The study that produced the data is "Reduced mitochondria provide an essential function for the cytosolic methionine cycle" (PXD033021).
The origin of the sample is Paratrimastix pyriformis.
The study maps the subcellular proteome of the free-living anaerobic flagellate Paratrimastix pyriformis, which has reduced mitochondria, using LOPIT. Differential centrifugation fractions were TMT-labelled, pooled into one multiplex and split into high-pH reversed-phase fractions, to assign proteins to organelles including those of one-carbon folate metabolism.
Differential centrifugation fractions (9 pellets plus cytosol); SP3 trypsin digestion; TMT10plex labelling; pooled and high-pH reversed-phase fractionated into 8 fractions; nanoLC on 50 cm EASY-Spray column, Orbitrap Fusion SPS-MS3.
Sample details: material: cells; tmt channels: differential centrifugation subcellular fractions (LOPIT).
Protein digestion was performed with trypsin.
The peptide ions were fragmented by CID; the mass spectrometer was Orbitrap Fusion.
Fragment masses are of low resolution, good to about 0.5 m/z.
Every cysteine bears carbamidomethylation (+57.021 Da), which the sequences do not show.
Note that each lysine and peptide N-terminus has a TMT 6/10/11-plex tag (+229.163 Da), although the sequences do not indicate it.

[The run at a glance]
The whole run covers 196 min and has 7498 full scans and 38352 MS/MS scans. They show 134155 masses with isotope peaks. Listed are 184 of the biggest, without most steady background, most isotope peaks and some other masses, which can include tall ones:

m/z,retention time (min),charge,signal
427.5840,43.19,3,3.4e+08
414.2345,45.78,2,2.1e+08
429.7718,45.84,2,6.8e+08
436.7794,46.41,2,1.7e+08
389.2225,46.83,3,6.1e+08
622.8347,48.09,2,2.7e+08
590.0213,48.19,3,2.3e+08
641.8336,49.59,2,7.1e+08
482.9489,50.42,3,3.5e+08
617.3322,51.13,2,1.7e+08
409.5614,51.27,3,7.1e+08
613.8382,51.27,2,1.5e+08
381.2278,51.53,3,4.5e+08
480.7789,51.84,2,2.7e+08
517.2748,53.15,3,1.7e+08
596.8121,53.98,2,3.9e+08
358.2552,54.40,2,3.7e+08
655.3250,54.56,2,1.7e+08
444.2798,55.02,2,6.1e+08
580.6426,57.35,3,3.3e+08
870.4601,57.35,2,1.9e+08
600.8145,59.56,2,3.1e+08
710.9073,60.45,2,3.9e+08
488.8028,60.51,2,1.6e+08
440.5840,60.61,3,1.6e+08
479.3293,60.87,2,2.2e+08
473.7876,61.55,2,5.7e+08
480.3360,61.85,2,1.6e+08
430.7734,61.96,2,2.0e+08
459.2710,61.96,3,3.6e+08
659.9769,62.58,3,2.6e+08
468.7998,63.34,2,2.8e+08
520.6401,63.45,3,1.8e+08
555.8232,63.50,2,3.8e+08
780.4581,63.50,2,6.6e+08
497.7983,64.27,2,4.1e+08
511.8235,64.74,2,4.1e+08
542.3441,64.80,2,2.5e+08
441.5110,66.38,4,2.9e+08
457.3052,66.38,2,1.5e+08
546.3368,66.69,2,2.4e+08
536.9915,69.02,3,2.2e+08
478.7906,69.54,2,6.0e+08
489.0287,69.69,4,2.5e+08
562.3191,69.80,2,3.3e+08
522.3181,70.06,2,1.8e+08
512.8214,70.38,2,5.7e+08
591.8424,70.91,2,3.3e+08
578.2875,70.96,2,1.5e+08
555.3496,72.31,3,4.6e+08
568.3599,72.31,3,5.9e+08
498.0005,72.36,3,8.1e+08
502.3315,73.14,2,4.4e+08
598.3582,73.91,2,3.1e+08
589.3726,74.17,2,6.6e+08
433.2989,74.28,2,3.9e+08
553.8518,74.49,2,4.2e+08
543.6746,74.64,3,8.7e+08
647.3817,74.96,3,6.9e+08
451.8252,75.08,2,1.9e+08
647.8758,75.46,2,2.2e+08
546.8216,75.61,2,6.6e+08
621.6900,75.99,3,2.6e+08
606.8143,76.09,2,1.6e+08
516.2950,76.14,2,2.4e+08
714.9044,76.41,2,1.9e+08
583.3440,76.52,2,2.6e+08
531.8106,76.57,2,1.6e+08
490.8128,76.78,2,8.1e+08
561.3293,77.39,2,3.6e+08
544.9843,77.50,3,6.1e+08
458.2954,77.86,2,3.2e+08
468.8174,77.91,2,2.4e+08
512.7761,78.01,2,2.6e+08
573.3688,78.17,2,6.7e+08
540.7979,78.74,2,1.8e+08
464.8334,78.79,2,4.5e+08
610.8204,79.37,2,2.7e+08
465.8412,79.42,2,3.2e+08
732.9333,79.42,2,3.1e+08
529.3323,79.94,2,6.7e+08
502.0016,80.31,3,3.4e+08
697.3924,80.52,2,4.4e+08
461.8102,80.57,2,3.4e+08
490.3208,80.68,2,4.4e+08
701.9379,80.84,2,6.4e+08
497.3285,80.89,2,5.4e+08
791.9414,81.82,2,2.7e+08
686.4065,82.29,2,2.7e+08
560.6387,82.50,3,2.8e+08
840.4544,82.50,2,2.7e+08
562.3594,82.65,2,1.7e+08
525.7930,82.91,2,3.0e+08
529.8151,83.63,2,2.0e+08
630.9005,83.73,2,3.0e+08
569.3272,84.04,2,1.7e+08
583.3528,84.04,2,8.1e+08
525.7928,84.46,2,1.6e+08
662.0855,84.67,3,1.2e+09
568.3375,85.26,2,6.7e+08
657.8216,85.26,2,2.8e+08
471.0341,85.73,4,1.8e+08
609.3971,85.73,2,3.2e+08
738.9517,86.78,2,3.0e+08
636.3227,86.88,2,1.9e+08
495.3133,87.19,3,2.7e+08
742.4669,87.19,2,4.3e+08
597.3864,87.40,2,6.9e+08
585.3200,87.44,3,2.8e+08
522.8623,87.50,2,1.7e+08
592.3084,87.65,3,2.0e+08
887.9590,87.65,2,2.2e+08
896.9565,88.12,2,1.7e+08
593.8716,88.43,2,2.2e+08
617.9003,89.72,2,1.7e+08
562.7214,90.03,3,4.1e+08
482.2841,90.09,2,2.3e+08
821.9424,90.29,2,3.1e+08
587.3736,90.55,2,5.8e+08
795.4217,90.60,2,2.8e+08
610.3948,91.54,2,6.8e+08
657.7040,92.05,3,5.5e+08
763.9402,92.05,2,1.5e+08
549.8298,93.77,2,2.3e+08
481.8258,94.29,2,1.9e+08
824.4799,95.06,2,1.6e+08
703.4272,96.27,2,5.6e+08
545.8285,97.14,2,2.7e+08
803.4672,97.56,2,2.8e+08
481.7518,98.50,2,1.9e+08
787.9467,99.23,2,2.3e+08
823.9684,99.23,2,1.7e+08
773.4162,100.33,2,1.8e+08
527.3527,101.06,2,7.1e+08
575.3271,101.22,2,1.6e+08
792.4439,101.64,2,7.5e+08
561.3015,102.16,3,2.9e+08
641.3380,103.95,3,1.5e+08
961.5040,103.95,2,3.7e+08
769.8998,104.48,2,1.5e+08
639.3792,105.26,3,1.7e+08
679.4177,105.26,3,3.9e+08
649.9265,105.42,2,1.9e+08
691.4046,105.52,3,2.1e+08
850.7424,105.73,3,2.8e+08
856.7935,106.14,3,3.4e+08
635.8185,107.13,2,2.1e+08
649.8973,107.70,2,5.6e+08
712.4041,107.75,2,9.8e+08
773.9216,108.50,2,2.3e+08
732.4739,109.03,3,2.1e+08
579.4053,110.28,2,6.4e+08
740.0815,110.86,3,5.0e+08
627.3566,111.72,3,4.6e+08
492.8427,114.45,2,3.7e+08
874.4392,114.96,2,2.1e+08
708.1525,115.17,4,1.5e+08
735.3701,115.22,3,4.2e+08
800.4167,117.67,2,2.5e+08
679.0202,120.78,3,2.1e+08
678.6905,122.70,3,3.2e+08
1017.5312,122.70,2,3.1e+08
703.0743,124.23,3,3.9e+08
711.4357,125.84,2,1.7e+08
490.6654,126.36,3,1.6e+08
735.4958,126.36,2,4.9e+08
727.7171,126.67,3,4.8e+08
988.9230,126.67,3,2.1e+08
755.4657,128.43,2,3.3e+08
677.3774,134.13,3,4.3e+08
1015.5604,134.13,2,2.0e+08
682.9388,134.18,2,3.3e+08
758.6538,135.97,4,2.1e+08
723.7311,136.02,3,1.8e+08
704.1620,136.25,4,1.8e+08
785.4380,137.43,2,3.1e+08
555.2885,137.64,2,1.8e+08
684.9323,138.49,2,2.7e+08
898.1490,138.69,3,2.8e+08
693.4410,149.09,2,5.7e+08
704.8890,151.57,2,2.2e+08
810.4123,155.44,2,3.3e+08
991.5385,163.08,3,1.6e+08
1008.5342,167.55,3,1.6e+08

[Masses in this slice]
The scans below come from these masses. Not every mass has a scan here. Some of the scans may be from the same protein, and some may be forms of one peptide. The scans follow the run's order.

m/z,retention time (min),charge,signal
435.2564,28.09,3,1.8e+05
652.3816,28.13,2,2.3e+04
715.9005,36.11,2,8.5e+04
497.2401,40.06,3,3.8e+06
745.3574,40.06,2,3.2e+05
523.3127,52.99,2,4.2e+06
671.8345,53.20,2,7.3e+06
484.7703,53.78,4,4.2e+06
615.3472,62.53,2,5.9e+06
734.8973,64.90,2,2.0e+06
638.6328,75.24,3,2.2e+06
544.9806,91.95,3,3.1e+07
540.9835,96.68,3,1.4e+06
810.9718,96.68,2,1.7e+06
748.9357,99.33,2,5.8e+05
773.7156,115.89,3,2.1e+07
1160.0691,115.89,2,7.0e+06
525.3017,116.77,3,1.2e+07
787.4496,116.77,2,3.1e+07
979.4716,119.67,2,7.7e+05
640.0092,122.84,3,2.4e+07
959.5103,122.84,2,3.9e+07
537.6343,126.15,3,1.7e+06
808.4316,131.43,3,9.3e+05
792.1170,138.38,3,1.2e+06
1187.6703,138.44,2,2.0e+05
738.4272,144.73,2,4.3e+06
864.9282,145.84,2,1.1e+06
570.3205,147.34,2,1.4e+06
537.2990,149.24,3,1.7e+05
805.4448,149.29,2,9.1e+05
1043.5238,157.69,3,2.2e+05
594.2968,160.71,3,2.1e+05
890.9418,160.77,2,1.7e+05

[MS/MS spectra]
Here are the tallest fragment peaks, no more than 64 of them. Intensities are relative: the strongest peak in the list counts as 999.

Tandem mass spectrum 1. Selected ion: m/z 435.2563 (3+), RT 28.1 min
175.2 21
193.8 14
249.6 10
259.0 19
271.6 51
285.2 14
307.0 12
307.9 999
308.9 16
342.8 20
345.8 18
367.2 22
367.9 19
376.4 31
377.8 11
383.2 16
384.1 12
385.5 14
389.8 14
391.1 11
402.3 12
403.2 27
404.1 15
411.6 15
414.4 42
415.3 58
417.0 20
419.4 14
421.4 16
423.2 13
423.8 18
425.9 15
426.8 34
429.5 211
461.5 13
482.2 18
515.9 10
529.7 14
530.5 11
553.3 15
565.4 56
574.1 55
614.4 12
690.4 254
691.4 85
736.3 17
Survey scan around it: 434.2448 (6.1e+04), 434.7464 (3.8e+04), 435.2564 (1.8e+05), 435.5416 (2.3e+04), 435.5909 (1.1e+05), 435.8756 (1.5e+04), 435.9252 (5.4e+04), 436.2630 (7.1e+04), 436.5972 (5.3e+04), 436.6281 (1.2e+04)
Match: RLDHAVHAR
Est. probability: 99%
Next best: none close
Peak labels:
* 175.2 = y1
* 307.9 = b3^2+
* 367.2 = b4-H2O^2+
* 376.4 = b4^2+
* 429.5 = p-H2O^3+
* 565.4 = b8^2+
* 690.4 = y6
* 691.4 = y6 iso1

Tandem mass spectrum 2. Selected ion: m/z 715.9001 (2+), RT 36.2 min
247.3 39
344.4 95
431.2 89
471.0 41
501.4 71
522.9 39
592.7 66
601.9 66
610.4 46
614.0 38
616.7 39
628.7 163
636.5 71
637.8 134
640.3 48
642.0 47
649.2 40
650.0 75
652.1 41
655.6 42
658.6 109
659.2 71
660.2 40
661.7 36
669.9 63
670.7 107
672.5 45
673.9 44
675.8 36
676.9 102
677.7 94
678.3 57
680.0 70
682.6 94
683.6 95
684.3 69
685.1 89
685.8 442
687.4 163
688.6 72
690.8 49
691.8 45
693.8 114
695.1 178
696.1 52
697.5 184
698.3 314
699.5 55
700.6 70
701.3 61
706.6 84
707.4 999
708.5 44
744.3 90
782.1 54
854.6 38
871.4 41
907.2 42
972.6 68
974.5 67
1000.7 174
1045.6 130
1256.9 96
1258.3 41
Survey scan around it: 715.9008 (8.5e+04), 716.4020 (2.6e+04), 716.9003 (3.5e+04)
Match: RATELAEQQR
Est. probability: 75%
Next best: another sequence or form - 25%
Peak labels:
* 431.2 = y3
* 687.4 = b4
* 744.3 = y6
* 854.6 = b6-NH3
* 871.4 = b6
* 972.6 = a7
* 974.5 = y8
* 1000.7 = b7
* 1045.6 = y9

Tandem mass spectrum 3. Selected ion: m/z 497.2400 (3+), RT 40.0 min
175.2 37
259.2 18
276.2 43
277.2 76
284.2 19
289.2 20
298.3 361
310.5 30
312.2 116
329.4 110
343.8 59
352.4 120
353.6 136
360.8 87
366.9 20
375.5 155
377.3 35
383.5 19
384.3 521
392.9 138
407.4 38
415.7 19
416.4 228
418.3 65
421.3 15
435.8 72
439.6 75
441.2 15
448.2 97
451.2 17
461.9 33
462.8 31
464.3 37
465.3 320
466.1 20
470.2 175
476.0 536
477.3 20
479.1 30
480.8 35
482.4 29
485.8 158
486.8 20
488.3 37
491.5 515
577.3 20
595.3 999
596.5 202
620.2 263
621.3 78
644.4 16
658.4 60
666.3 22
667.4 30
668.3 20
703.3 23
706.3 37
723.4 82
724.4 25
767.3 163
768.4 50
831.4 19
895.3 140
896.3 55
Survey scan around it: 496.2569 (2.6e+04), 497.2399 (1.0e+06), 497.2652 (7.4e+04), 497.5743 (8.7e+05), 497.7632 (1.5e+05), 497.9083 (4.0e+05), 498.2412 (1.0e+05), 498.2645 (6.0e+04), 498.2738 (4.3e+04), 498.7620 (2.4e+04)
Match: FNEM(ox)QPGEHR
Est. probability: 99%
Next best: none close
Peak labels:
* 175.2 = y1
* 298.3 = y5^2+
* 312.2 = y2
* 377.3 = b1
* 384.3 = b4^2+
* 435.8 = y7^2+
* 448.2 = b5^2+
* 577.3 = y5-H2O
* 595.3 = y5
* 620.2 = b3
* 621.3 = b3 iso1
* 658.4 = b9^2+
* 723.4 = y6
* 724.4 = y6 iso1
* 767.3 = b4
* 768.4 = b4 iso1
* 895.3 = b5
* 896.3 = b5 iso1

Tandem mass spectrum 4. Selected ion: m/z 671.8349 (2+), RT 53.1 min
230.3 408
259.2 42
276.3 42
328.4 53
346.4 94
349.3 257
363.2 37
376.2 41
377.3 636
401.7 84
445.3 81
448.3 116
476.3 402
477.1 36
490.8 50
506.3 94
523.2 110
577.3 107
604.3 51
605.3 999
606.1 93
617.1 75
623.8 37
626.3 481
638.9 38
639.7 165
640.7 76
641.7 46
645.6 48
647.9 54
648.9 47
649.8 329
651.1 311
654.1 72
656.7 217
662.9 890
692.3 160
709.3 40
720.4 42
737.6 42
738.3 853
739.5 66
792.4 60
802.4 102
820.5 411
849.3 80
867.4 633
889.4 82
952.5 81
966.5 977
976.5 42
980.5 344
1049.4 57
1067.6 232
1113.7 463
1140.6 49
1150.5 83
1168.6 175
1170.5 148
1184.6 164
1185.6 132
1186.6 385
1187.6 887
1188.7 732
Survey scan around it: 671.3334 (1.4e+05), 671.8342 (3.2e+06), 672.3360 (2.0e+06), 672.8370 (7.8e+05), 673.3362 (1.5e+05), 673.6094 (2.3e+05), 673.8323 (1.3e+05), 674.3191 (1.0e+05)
Match: FVESQCSTR
Est. probability: 99%
Next best: none close
Peak labels:
* 259.2 = y2-NH3
* 276.3 = y2
* 346.4 = y3-NH3
* 349.3 = a1
* 363.2 = y3
* 377.3 = b1
* 448.3 = a2
* 476.3 = b2
* 477.1 = b2 iso1
* 506.3 = y4-NH3
* 523.2 = y4
* 577.3 = a3
* 605.3 = b3
* 606.1 = b3 iso1
* 662.9 = p-H2O^2+
* 692.3 = b4
* 720.4 = y6-H2O
* 738.3 = y6
* 739.5 = y6 iso1
* 792.4 = a5
* 802.4 = b5-H2O
* 820.5 = b5
* 849.3 = y7-H2O
* 867.4 = y7
* 952.5 = a6
* 966.5 = y8
* 980.5 = b6
* 1049.4 = b7-H2O
* 1067.6 = b7
* 1140.6 = a8
* 1150.5 = b8-H2O
* 1168.6 = b8

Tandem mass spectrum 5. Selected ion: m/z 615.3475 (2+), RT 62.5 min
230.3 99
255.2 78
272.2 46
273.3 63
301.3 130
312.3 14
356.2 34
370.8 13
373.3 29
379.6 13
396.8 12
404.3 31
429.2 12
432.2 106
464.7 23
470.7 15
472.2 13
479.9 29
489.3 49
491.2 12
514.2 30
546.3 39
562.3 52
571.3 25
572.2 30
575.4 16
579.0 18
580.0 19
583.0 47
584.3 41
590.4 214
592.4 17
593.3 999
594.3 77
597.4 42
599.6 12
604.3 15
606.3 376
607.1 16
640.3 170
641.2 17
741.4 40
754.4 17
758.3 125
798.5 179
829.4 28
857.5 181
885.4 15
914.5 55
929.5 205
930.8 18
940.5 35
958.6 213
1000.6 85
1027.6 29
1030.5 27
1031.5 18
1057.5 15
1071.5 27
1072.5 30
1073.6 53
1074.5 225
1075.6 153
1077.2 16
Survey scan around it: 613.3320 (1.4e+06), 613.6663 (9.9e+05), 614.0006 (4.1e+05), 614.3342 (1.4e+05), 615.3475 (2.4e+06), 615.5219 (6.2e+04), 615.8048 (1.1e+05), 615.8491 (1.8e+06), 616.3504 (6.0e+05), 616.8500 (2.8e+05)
Match: no reliable match

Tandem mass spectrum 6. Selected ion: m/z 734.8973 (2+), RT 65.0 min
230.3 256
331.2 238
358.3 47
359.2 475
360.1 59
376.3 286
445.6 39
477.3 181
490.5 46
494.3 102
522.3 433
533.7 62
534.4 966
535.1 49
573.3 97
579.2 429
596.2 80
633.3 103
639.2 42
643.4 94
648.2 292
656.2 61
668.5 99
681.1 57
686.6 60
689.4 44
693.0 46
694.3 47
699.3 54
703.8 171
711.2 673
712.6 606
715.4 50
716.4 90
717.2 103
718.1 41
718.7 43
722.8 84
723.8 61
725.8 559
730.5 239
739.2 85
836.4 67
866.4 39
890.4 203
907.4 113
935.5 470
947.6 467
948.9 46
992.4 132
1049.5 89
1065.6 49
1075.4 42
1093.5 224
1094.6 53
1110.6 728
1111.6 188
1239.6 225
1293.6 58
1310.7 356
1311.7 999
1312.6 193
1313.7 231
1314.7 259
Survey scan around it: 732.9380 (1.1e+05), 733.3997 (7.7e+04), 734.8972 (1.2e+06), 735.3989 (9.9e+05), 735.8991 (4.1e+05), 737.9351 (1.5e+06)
Match: EYGCPVGTK
Est. probability: 99%
Next best: none close
Peak labels:
* 331.2 = a1
* 358.3 = y1-H2O
* 359.2 = b1
* 360.1 = b1 iso1
* 376.3 = y1
* 477.3 = y2
* 494.3 = a2
* 522.3 = b2
* 534.4 = y3
* 579.2 = b3
* 633.3 = y4
* 725.8 = p-H2O^2+
* 730.5 = y5
* 739.2 = b4
* 836.4 = b5
* 890.4 = y6
* 907.4 = a6
* 935.5 = b6
* 947.6 = y7
* 992.4 = b7
* 1075.4 = b8-H2O
* 1093.5 = b8
* 1094.6 = b8 iso1
* 1110.6 = y8
* 1111.6 = y8 iso1

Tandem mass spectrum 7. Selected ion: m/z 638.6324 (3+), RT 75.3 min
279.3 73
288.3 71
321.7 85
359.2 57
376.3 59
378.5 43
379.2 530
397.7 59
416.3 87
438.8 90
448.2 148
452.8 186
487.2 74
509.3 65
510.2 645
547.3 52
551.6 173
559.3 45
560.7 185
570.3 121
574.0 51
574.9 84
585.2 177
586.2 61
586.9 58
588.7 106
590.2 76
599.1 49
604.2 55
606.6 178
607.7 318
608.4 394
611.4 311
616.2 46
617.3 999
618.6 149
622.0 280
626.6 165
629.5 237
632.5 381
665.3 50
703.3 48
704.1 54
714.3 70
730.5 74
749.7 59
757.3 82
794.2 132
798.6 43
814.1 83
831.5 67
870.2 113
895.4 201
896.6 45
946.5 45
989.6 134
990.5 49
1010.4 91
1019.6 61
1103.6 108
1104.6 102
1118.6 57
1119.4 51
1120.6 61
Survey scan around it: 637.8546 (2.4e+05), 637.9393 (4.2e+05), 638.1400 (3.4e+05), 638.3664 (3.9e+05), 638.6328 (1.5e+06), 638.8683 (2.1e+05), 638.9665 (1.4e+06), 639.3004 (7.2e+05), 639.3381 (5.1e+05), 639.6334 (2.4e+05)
Match: AFHGDFDTCM(ox)AQLR
Est. probability: 99%
Next best: none close
Peak labels:
* 288.3 = y2
* 321.7 = b4^2+
* 379.2 = b5^2+
* 397.7 = y6^2+
* 416.3 = y3
* 448.2 = b2 or y7^2+
* 452.8 = b6^2+
* 487.2 = y4
* 510.2 = b7^2+
* 551.6 = b8-H2O^2+
* 560.7 = b8^2+
* 570.3 = y9-H2O^2+
* 585.2 = b3
* 586.2 = b3 iso1
* 616.2 = y5-H2O
* 632.5 = p-H2O^3+
* 665.3 = y11^2+
* 714.3 = b10^2+
* 749.7 = b11^2+
* 757.3 = b5
* 794.2 = y6
* 814.1 = b12^2+
* 870.2 = b13^2+
* 895.4 = y7
* 1010.4 = y8

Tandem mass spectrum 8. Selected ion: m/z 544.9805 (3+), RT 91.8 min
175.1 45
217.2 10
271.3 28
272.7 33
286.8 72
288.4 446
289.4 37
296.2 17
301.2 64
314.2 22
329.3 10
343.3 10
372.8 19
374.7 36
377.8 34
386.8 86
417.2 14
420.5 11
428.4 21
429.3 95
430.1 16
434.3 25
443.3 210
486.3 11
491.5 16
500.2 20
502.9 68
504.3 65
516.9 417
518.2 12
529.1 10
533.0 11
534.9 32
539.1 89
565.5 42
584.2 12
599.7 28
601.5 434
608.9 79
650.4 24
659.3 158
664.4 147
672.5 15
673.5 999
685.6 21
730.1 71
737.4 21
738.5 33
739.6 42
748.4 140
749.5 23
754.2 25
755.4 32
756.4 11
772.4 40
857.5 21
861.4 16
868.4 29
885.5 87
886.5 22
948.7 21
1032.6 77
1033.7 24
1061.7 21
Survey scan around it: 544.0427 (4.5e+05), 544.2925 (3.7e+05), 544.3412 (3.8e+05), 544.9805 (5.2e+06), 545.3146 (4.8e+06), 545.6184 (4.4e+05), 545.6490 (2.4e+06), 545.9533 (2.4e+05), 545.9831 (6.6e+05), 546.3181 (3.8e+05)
Match: RGELSIFPSEIR
Est. probability: 99%
Next best: none close
Peak labels:
* 175.1 = y1
* 271.3 = y2-NH3
* 286.8 = b3^2+
* 288.4 = y2
* 301.2 = y5^2+
* 374.7 = y6^2+
* 386.8 = b5^2+
* 434.3 = b6-H2O^2+
* 443.3 = b2
* 504.3 = y4
* 516.9 = b7^2+
* 539.1 = p-H2O^3+
* 565.5 = b8^2+
* 601.5 = y5
* 608.9 = b9^2+
* 664.4 = b10-H2O^2+
* 673.5 = b10^2+
* 730.1 = b11^2+
* 748.4 = y6
* 749.5 = y6 iso1
* 755.4 = b5-NH3
* 756.4 = b5-NH3 iso1
* 772.4 = b5
* 885.5 = b6
* 886.5 = b6 iso1
* 1032.6 = b7
* 1033.7 = b7 iso1
* 1061.7 = y9

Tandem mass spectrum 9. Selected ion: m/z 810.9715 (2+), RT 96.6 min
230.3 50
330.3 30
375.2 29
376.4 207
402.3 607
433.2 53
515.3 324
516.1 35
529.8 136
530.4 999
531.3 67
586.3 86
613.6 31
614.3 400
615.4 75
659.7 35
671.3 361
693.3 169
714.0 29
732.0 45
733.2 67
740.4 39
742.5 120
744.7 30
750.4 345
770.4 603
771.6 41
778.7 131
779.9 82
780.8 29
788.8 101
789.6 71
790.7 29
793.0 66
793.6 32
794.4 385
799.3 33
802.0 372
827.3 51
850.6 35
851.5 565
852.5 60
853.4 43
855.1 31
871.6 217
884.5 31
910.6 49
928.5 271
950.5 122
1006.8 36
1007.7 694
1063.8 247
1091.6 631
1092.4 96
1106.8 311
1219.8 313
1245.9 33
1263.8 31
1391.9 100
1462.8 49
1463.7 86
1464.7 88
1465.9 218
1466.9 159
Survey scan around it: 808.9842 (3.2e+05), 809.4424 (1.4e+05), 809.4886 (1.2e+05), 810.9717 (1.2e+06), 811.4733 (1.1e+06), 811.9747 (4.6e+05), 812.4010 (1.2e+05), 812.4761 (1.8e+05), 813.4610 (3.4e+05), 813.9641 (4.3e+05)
Match: GDIVGVTGYPGK
Est. probability: 99%
Next best: none close
Peak labels:
* 376.4 = y1
* 402.3 = b2
* 433.2 = y2
* 515.3 = b3
* 516.1 = b3 iso1
* 530.4 = y3
* 531.3 = y3 iso1
* 586.3 = a4
* 614.3 = b4
* 615.4 = b4 iso1
* 671.3 = b5
* 693.3 = y4
* 742.5 = a6
* 750.4 = y5
* 770.4 = b6
* 771.6 = b6 iso1
* 802.0 = p-H2O^2+
* 851.5 = y6
* 852.5 = y6 iso1
* 871.6 = b7
* 910.6 = b8-H2O
* 928.5 = b8
* 950.5 = y7
* 1007.7 = y8
* 1091.6 = b9
* 1092.4 = b9 iso1
* 1106.8 = y9
* 1219.8 = y10
* 1245.9 = b11

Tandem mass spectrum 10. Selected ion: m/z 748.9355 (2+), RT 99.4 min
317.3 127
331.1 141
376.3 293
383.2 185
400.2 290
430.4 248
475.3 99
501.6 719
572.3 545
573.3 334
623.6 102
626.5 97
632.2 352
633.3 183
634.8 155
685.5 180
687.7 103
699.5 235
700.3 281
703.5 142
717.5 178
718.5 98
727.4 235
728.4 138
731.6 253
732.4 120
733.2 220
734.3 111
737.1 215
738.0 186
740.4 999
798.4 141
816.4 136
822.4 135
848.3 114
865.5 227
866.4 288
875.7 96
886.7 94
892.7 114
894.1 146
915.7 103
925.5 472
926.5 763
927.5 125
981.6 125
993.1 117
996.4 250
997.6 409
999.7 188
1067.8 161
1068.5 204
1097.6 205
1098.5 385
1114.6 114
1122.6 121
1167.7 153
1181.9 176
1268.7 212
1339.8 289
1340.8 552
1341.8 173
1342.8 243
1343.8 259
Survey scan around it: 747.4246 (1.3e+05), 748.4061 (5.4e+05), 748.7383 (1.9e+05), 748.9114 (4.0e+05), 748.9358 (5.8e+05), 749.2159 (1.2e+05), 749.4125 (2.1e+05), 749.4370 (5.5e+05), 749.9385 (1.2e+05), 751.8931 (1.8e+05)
Match: SLAAPESLVPGAR
Est. probability: 99%
Next best: none close
Peak labels:
* 317.3 = b1
* 383.2 = y4-NH3
* 400.2 = y4
* 430.4 = b2
* 572.3 = b4
* 699.5 = y7
* 798.4 = b6
* 925.5 = y9
* 996.4 = y10
* 1067.8 = y11
* 1097.6 = b9

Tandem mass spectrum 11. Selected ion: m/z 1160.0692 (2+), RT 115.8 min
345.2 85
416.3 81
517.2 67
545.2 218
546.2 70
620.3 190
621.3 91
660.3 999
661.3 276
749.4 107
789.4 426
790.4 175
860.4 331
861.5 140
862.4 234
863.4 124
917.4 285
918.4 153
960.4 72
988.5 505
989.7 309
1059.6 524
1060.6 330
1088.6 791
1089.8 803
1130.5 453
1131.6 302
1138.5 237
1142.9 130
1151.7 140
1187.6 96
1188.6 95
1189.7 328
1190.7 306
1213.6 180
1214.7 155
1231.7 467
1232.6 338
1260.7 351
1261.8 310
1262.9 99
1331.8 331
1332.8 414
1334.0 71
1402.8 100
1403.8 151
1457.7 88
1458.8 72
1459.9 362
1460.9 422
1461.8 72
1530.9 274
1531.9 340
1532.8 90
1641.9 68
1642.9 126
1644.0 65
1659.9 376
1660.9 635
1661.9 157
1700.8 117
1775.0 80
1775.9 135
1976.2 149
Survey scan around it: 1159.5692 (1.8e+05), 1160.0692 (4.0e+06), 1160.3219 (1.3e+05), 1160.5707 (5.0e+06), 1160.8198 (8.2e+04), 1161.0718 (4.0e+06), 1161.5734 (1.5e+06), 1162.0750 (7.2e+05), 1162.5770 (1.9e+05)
Match: DAEDEAGAAATPEIEINFAR
Est. probability: 99%
Next best: none close
Peak labels:
* 345.2 = b1
* 416.3 = b2
* 517.2 = a3
* 545.2 = b3
* 546.2 = b3 iso1
* 620.3 = y5
* 621.3 = y5 iso1
* 660.3 = b4
* 661.3 = b4 iso1
* 749.4 = y6
* 789.4 = b5
* 790.4 = b5 iso1
* 860.4 = b6
* 861.5 = b6 iso1
* 862.4 = y7
* 863.4 = y7 iso1
* 917.4 = b7
* 918.4 = b7 iso1
* 960.4 = a8
* 988.5 = b8
* 989.7 = b8 iso1
* 1059.6 = b9
* 1060.6 = b9 iso1
* 1088.6 = y9
* 1130.5 = b10
* 1131.6 = b10 iso1
* 1189.7 = y10
* 1190.7 = y10 iso1
* 1213.6 = b11-H2O
* 1214.7 = b11-H2O iso1
* 1231.7 = b11
* 1232.6 = b11 iso1
* 1260.7 = y11
* 1261.8 = y11 iso1
* 1331.8 = y12
* 1402.8 = y13
* 1457.7 = b13
* 1458.8 = b13 iso1
* 1459.9 = y14
* 1530.9 = y15
* 1641.9 = y16-H2O
* 1642.9 = y16-NH3
* 1644.0 = y16-NH3 iso1
* 1659.9 = y16
* 1775.0 = y17

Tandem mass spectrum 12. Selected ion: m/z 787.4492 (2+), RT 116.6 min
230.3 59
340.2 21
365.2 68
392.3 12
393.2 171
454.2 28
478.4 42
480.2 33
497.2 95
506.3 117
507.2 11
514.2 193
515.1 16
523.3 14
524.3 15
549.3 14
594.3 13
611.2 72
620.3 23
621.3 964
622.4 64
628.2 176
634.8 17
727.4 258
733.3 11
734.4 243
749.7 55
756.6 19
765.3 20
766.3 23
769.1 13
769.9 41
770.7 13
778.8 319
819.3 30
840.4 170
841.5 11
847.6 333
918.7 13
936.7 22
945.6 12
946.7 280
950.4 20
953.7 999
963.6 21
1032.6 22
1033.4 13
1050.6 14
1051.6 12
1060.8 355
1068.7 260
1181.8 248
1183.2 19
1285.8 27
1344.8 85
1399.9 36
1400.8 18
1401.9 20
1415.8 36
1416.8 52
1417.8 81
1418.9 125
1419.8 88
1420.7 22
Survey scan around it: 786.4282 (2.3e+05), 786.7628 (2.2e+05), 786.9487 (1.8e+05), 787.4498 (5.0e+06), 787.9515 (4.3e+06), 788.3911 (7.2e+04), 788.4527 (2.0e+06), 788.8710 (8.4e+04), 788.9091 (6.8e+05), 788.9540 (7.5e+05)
Match: YLDLIVNPQNR
Est. probability: 99%
Next best: none close
Peak labels:
* 365.2 = a1
* 393.2 = b1
* 478.4 = a2
* 497.2 = y4-NH3
* 506.3 = b2
* 507.2 = b2 iso1
* 514.2 = y4
* 515.1 = y4 iso1
* 611.2 = y5-NH3
* 621.3 = b3
* 622.4 = b3 iso1
* 628.2 = y5
* 727.4 = y6
* 734.4 = b4
* 778.8 = p-H2O^2+
* 840.4 = y7
* 841.5 = y7 iso1
* 847.6 = b5
* 936.7 = y8-NH3
* 946.7 = b6
* 953.7 = y8
* 1032.6 = a7
* 1060.8 = b7
* 1068.7 = y9
* 1181.8 = y10
* 1285.8 = b9
* 1399.9 = b10
* 1400.8 = b10 iso1

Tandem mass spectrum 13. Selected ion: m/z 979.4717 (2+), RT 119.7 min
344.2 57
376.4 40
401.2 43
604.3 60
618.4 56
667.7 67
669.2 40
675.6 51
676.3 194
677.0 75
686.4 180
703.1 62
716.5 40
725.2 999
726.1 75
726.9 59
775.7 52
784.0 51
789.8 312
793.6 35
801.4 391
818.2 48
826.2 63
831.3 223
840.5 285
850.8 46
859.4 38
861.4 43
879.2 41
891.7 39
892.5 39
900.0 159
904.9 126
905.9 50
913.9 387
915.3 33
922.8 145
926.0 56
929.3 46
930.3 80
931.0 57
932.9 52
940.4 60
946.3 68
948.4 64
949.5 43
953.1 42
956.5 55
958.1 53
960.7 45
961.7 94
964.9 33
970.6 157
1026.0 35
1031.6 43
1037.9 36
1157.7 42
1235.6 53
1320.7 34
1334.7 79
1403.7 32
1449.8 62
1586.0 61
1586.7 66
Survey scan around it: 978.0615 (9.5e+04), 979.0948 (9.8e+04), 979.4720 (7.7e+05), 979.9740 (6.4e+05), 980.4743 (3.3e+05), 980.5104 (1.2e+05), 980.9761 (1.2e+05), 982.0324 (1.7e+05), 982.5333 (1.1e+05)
Match: RQGDDETGFVDETFL
Est. probability: 99%
Next best: none close
Peak labels:
* 686.4 = b4
* 725.2 = b11^2+
* 789.8 = b12^2+
* 801.4 = b5
* 831.3 = b13-H2O^2+
* 840.5 = b13^2+
* 904.9 = b14-H2O^2+
* 913.9 = b14^2+
* 930.3 = b6
* 970.6 = p-H2O^2+
* 1031.6 = b7
* 1235.6 = b9
* 1334.7 = b10

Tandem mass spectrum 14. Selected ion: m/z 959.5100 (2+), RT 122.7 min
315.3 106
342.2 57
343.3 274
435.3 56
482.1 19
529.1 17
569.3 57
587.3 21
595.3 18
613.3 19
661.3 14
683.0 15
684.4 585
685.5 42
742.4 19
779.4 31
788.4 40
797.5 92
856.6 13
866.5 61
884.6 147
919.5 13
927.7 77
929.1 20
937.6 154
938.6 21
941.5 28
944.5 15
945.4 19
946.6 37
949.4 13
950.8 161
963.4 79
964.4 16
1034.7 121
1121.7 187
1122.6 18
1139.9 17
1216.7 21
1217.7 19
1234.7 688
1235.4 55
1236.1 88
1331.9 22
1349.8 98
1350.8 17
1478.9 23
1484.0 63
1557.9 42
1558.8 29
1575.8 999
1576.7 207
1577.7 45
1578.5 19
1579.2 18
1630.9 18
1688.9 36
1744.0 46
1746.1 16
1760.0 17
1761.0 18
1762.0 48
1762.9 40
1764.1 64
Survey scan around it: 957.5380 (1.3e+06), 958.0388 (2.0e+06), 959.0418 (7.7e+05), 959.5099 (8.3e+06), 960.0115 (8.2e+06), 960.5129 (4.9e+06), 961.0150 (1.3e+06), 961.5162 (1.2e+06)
Match: LPEDLSAPSTNEFLR
Est. probability: 99%
Next best: none close
Peak labels:
* 315.3 = a1
* 343.3 = b1
* 435.3 = y3
* 569.3 = b3
* 684.4 = b4
* 685.5 = b4 iso1
* 788.4 = y14^2+
* 797.5 = b5
* 884.6 = b6
* 927.7 = a7
* 937.6 = b7-H2O
* 938.6 = b7-H2O iso1
* 946.6 = y8-NH3
* 950.8 = p-H2O^2+
* 963.4 = y8
* 964.4 = y8 iso1
* 1034.7 = y9 or b8-H2O
* 1121.7 = y10
* 1122.6 = y10 iso1
* 1216.7 = y11-H2O
* 1234.7 = y11
* 1331.9 = y12-H2O
* 1349.8 = y12
* 1350.8 = y12 iso1
* 1478.9 = y13
* 1484.0 = b12
* 1557.9 = y14-H2O
* 1575.8 = y14
* 1576.7 = y14 iso1
* 1630.9 = b13
* 1744.0 = b14

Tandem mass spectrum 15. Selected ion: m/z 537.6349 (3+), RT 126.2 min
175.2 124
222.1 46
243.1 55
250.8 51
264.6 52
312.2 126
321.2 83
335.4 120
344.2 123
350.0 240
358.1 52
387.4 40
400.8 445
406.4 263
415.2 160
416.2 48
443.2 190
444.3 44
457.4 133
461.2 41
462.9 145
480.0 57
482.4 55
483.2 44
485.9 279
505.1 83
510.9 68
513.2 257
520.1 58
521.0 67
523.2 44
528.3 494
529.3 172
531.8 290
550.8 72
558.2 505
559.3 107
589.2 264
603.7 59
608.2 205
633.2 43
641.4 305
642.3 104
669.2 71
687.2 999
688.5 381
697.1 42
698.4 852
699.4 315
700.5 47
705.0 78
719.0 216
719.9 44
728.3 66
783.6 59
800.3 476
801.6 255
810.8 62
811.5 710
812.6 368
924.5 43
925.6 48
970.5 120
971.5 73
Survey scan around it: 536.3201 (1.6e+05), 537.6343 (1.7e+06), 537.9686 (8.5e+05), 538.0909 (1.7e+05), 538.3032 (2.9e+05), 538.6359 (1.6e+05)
Match: NAILGLLEDMHR
Est. probability: 99%
Next best: none close
Peak labels:
* 175.2 = y1
* 222.1 = y3^2+
* 312.2 = y2
* 321.2 = b4^2+
* 344.2 = b1 or y5^2+
* 400.8 = y6^2+
* 406.4 = b6^2+
* 415.2 = b2
* 416.2 = b2 iso1
* 443.2 = y3
* 444.3 = y3 iso1
* 457.4 = y7^2+
* 462.9 = b7^2+
* 485.9 = y8^2+
* 528.3 = b3
* 529.3 = b3 iso1
* 531.8 = p-H2O^3+
* 558.2 = y4
* 559.3 = y4 iso1
* 641.4 = b4
* 642.3 = b4 iso1
* 669.2 = y5-H2O
* 687.2 = y5
* 698.4 = b5
* 699.4 = b5 iso1
* 719.0 = b11^2+
* 800.3 = y6
* 811.5 = b6
* 812.6 = b6 iso1
* 924.5 = b7
* 970.5 = y8
* 971.5 = y8 iso1

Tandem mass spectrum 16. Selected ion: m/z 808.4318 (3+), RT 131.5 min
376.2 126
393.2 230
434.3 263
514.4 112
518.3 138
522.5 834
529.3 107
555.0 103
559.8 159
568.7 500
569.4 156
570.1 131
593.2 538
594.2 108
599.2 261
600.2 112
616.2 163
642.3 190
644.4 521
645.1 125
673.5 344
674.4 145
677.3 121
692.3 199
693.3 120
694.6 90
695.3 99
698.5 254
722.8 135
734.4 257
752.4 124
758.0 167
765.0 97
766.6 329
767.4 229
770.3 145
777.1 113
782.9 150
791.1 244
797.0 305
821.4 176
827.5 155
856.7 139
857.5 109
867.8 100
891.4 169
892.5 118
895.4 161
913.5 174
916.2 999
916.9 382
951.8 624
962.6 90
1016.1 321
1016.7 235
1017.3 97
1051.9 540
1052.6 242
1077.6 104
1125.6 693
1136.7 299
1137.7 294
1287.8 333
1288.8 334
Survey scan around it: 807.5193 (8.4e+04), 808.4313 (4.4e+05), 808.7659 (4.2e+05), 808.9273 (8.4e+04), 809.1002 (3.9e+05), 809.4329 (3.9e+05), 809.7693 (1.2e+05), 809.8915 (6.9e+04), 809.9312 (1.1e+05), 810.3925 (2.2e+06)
Match: ASVEGPPPATPLDAAQVAEAFR
Est. probability: 99%
Next best: none close
Peak labels:
* 376.2 = y3-NH3
* 393.2 = y3
* 522.5 = y4
* 593.2 = y5
* 594.2 = y5 iso1
* 644.4 = y12^2+
* 673.5 = b5
* 674.4 = b5 iso1
* 692.3 = y6
* 695.3 = y13^2+
* 758.0 = b14-H2O^2+
* 827.5 = y16^2+
* 891.4 = y8
* 892.5 = y8 iso1
* 916.2 = b17^2+
* 951.8 = b18^2+
* 962.6 = y9
* 1016.1 = b19^2+
* 1051.9 = b20^2+
* 1077.6 = y10
* 1136.7 = b10
* 1287.8 = y12
* 1288.8 = y12 iso1

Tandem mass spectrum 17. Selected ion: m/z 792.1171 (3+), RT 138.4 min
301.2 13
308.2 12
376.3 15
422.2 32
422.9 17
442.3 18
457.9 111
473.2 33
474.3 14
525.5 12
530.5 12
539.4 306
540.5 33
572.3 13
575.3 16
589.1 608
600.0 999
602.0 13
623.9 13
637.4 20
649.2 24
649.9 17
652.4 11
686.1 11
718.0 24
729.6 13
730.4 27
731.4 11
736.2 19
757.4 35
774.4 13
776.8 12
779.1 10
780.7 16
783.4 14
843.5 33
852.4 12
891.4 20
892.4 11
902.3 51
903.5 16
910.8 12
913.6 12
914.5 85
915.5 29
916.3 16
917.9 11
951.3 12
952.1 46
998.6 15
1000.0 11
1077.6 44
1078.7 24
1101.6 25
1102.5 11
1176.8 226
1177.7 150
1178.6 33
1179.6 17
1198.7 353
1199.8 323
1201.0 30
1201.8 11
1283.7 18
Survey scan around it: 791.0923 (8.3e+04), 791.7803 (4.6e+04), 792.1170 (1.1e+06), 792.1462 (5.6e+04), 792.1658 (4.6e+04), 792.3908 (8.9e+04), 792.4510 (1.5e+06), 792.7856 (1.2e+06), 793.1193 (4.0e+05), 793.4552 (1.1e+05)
Match: LVSSGGIAYVPPLPYSGAQLR
Est. probability: 90%
Next best: none close
Peak labels:
* 422.2 = b7^2+
* 457.9 = b8^2+
* 539.4 = b9^2+
* 589.1 = b10^2+
* 600.0 = y11^2+
* 730.4 = b6
* 731.4 = b6 iso1
* 757.4 = y14-H2O^2+
* 843.5 = b7
* 914.5 = b8
* 915.5 = b8 iso1
* 1077.6 = b9
* 1078.7 = b9 iso1
* 1101.6 = y10
* 1102.5 = y10 iso1
* 1176.8 = b10
* 1177.7 = b10 iso1
* 1198.7 = y11
* 1199.8 = y11 iso1

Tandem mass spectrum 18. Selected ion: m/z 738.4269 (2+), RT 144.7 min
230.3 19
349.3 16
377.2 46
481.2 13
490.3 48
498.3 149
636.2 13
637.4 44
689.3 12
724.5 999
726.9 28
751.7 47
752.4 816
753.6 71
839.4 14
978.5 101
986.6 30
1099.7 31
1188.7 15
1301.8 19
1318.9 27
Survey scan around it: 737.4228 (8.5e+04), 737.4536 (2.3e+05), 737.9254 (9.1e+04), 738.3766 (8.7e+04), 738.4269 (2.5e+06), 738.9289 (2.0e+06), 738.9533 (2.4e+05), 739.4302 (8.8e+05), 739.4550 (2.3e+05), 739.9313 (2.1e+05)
Match: FLFDPEPILR
Est. probability: 99%
Next best: none close
Peak labels:
* 349.3 = a1
* 377.2 = b1
* 490.3 = b2
* 498.3 = y4
* 637.4 = b3
* 724.5 = y6
* 752.4 = b4
* 753.6 = b4 iso1
* 839.4 = y7
* 978.5 = b6
* 986.6 = y8
* 1099.7 = y9
* 1188.7 = b8
* 1301.8 = b9

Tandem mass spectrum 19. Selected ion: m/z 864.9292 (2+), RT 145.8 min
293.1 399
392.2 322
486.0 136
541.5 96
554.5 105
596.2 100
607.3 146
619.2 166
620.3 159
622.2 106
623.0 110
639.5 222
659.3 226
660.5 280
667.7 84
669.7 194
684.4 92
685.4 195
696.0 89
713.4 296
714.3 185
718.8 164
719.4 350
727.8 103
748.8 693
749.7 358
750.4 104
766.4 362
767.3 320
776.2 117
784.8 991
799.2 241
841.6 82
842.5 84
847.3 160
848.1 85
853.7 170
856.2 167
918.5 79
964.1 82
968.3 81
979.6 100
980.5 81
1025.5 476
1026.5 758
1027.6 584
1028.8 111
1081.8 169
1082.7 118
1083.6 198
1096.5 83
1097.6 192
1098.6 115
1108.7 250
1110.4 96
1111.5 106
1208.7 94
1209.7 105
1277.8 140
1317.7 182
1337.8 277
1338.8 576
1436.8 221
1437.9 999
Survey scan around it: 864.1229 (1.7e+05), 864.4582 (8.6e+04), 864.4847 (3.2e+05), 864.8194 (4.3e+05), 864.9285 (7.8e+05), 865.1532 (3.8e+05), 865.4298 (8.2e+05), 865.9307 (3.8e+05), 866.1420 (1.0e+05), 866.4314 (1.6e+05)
Match: FELFVNQTEVCN
Est. probability: 99%
Next best: none close
Peak labels:
* 293.1 = y2
* 392.2 = y3
* 619.2 = b3
* 622.2 = y5
* 750.4 = y6
* 766.4 = b4
* 847.3 = y7-NH3 or b5-H2O
* 856.2 = p-H2O^2+
* 979.6 = b6
* 1110.4 = y9
* 1208.7 = b8
* 1337.8 = b9
* 1436.8 = b10

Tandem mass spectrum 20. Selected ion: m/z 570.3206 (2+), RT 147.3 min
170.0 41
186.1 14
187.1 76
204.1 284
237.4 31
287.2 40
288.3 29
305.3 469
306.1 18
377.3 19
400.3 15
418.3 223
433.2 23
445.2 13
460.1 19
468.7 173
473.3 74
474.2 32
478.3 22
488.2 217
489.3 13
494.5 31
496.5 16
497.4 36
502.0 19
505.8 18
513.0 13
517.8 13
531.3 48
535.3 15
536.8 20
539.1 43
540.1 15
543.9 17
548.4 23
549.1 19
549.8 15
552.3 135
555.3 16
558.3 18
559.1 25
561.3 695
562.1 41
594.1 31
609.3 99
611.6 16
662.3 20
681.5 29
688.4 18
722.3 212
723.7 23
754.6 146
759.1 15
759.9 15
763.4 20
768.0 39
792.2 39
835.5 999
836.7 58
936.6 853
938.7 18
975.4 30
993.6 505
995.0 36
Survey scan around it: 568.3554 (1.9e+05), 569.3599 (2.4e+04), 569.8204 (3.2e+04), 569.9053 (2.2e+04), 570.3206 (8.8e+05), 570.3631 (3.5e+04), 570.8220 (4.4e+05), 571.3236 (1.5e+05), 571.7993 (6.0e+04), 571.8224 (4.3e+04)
Match: FTMLLTGQ
Est. probability: 99%
Next best: none close
Peak labels:
* 187.1 = y2-NH3
* 204.1 = y2
* 287.2 = y3-H2O
* 305.3 = y3
* 418.3 = y4
* 478.3 = b2
* 531.3 = y5
* 561.3 = p-H2O^2+
* 609.3 = b3
* 662.3 = y6
* 722.3 = b4
* 763.4 = y7
* 835.5 = b5
* 836.7 = b5 iso1
* 936.6 = b6
* 975.4 = b7-H2O
* 993.6 = b7

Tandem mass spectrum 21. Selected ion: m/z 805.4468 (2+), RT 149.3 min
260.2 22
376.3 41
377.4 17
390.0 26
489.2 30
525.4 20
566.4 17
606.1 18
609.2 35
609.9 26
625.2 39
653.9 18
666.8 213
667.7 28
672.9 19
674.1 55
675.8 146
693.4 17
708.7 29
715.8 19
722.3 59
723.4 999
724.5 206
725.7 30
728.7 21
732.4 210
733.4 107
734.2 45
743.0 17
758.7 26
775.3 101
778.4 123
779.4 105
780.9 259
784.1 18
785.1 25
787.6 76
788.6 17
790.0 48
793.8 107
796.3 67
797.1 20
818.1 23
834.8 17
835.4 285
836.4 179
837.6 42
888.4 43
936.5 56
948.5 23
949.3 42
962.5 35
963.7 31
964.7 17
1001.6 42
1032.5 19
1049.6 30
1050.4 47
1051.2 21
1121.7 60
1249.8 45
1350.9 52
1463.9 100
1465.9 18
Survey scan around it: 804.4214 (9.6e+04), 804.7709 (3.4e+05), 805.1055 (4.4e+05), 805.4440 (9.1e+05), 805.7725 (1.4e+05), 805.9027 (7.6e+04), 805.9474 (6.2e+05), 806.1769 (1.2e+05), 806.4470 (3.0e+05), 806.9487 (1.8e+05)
Compared with scan 20, the neutral mass is about 470.25 Da heavier. Recurring here: that scan's b3, b4, b5 and b6. Shifted by that mass: scan 20's b7 to 1463.9 (b11 here), y2 to 674.1 (y6 here), y3 to 775.3 (y7 here), y4 to 888.4 (y8 here), y5 to 1001.6 (y9 here).
Match: FTMLLTGQQTIQ
Est. probability: 99%
Next best: none close
Peak labels:
* 260.2 = y2
* 489.2 = y4
* 609.2 = b3
* 674.1 = y6
* 722.3 = b4
* 775.3 = y7
* 835.4 = b5
* 836.4 = b5 iso1
* 888.4 = y8
* 936.5 = b6
* 1001.6 = y9
* 1121.7 = b8
* 1249.8 = b9
* 1350.9 = b10
* 1463.9 = b11

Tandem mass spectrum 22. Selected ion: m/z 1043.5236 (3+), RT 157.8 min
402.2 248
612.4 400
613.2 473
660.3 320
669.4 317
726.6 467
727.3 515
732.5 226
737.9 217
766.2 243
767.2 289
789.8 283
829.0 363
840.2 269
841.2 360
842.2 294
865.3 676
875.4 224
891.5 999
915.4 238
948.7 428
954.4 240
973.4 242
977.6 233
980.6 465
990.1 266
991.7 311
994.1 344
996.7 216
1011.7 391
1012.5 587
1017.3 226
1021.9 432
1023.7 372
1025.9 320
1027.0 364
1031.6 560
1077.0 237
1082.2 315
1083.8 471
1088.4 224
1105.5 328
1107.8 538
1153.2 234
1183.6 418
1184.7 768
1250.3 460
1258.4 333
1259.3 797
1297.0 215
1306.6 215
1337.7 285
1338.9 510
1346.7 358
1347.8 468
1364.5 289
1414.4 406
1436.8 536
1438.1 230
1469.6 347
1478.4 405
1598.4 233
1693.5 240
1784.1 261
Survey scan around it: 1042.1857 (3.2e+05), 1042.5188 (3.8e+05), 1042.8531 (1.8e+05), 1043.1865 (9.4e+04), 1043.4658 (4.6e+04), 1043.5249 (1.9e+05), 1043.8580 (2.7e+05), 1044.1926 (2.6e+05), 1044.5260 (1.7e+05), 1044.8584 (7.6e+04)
Match: FELFVNQTEVCNAYTELNN(deam)PLVQR
Est. probability: 45%
Next best: FELFVNQTEVCNAYTELN(deam)NPLVQR - 40%
The peaks do not settle the modification site.
Peak labels, assuming the first:
* 402.2 = y3
* 612.4 = y5
* 727.3 = y6
* 767.2 = y13^2+
* 841.2 = y7
* 891.5 = b13^2+
* 954.4 = y8
* 973.4 = b14^2+
* 1011.7 = y17^2+
* 1023.7 = b15^2+
* 1083.8 = y9
* 1088.4 = b16^2+
* 1107.8 = b7
* 1184.7 = y10
* 1250.3 = b19-H2O^2+
* 1259.3 = b19^2+
* 1337.7 = b9
* 1347.8 = y11
* 1364.5 = b21^2+
* 1436.8 = b10

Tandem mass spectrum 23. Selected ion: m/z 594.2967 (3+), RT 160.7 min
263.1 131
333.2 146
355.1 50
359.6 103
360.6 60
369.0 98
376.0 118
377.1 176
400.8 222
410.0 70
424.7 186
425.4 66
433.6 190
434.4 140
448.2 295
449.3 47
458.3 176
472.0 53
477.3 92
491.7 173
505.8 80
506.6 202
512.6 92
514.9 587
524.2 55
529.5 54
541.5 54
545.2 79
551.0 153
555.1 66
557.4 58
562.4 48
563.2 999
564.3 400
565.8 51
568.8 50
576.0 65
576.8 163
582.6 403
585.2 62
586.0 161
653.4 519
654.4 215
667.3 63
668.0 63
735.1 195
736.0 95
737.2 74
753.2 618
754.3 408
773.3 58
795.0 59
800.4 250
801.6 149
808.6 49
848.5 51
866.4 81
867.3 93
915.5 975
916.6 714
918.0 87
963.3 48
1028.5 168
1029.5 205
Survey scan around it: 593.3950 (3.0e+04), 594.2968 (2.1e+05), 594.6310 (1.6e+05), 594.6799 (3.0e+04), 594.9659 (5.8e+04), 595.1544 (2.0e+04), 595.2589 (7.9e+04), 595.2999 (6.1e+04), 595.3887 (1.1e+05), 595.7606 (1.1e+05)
Match: LYFFDLW(kyn)DDGTR
Est. probability: 90%
Next best: none close
Peak labels:
* 333.2 = y3
* 377.1 = y6^2+
* 400.8 = b4^2+
* 424.7 = y7-H2O^2+
* 433.6 = y7^2+
* 448.2 = y4
* 449.3 = y4 iso1
* 458.3 = b5^2+
* 491.7 = y8^2+
* 505.8 = b6-H2O^2+
* 514.9 = b6^2+
* 545.2 = y5-H2O
* 563.2 = y5
* 564.3 = y5 iso1
* 653.4 = b3
* 654.4 = b3 iso1
* 667.3 = b8^2+
* 753.2 = y6 or b10^2+
* 795.0 = b11-H2O^2+
* 800.4 = b4
* 801.6 = b4 iso1
* 866.4 = y7
* 915.5 = b5
* 916.6 = b5 iso1
* 1028.5 = b6

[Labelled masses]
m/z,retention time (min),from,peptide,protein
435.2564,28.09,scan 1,RLDHAVHAR,Sperm flagellar protein 2 (A0ABQ8UKY8)
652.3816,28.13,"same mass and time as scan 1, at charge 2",RLDHAVHAR,Sperm flagellar protein 2 (A0ABQ8UKY8)
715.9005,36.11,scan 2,RATELAEQQR (uncertain),"Sperm flagellar protein 2 (A0ABQ8UKY8), if the peptide is right"
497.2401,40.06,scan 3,FNEM(ox)QPGEHR,Lysine--tRNA ligase (A0ABQ8UMQ7)
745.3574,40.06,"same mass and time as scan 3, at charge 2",FNEM(ox)QPGEHR,Lysine--tRNA ligase (A0ABQ8UMQ7)
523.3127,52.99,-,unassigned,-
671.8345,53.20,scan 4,FVESQCSTR,Lysine--tRNA ligase (A0ABQ8UMQ7)
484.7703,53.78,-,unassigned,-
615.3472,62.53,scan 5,unassigned,-
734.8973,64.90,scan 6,EYGCPVGTK,Calponin-homology (CH) domain-containing protein (A0ABQ8UUY8)
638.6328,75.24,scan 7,AFHGDFDTCM(ox)AQLR,Lysine--tRNA ligase (A0ABQ8UMQ7)
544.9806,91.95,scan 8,RGELSIFPSEIR,Lysine--tRNA ligase (A0ABQ8UMQ7)
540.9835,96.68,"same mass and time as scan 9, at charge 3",GDIVGVTGYPGK,Lysine--tRNA ligase (A0ABQ8UMQ7)
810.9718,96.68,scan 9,GDIVGVTGYPGK,Lysine--tRNA ligase (A0ABQ8UMQ7)
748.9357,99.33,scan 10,SLAAPESLVPGAR,Calponin-homology (CH) domain-containing protein (A0ABQ8UUY8)
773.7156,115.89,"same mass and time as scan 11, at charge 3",DAEDEAGAAATPEIEINFAR,Lysine--tRNA ligase (A0ABQ8UMQ7)
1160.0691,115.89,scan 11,DAEDEAGAAATPEIEINFAR,Lysine--tRNA ligase (A0ABQ8UMQ7)
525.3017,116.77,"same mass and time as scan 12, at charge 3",YLDLIVNPQNR,Lysine--tRNA ligase (A0ABQ8UMQ7)
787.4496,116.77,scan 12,YLDLIVNPQNR,Lysine--tRNA ligase (A0ABQ8UMQ7)
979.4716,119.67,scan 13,RQGDDETGFVDETFL,Lysine--tRNA ligase (A0ABQ8UMQ7)
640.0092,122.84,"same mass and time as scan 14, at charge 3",LPEDLSAPSTNEFLR,Lysine--tRNA ligase (A0ABQ8UMQ7)
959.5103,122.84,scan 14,LPEDLSAPSTNEFLR,Lysine--tRNA ligase (A0ABQ8UMQ7)
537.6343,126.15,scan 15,NAILGLLEDMHR,Calponin-homology (CH) domain-containing protein (A0ABQ8UUY8)
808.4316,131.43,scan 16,ASVEGPPPATPLDAAQVAEAFR,Calponin-homology (CH) domain-containing protein (A0ABQ8UUY8)
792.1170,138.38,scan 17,LVSSGGIAYVPPLPYSGAQLR,Calponin-homology (CH) domain-containing protein (A0ABQ8UUY8)
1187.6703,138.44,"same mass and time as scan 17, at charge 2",LVSSGGIAYVPPLPYSGAQLR,Calponin-homology (CH) domain-containing protein (A0ABQ8UUY8)
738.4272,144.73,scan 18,FLFDPEPILR,Calponin-homology (CH) domain-containing protein (A0ABQ8UUY8)
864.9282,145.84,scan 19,FELFVNQTEVCN,Lysine--tRNA ligase (A0ABQ8UMQ7)
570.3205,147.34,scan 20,FTMLLTGQ,Lysine--tRNA ligase (A0ABQ8UMQ7)
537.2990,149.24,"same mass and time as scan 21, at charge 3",FTMLLTGQQTIQ,Lysine--tRNA ligase (A0ABQ8UMQ7)
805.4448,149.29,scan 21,FTMLLTGQQTIQ,Lysine--tRNA ligase (A0ABQ8UMQ7)
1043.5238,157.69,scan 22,FELFVNQTEVCNAYTELNN(deam)PLVQR (site uncertain),Lysine--tRNA ligase (A0ABQ8UMQ7)
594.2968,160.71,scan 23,LYFFDLW(kyn)DDGTR,Lysine--tRNA ligase (A0ABQ8UMQ7)
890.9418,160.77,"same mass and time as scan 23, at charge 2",LYFFDLW(kyn)DDGTR,Lysine--tRNA ligase (A0ABQ8UMQ7)

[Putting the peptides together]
- Scans 3, 4, 7, 8, 9, 11, 12, 13, 14, 19, 20, 21, 22 and 23: 14 peptides of Lysine--tRNA ligase (PAPYR_3512, A0ABQ8UMQ7). These scans cover residues 122-131, 152-163, 172-185, 187-198, 201-212, 236-246, 385-404, 423-437, 464-472, 500-523, 534-548 and 568-579 of its 753 residues.
- Scans 6, 10, 15, 16, 17 and 18: 6 peptides of Calponin-homology (CH) domain-containing protein (PAPYR_3192, A0ABQ8UUY8). These scans cover residues 314-335, 386-395, 411-419, 696-716, 816-827 and 1130-1142 of its 1392 residues.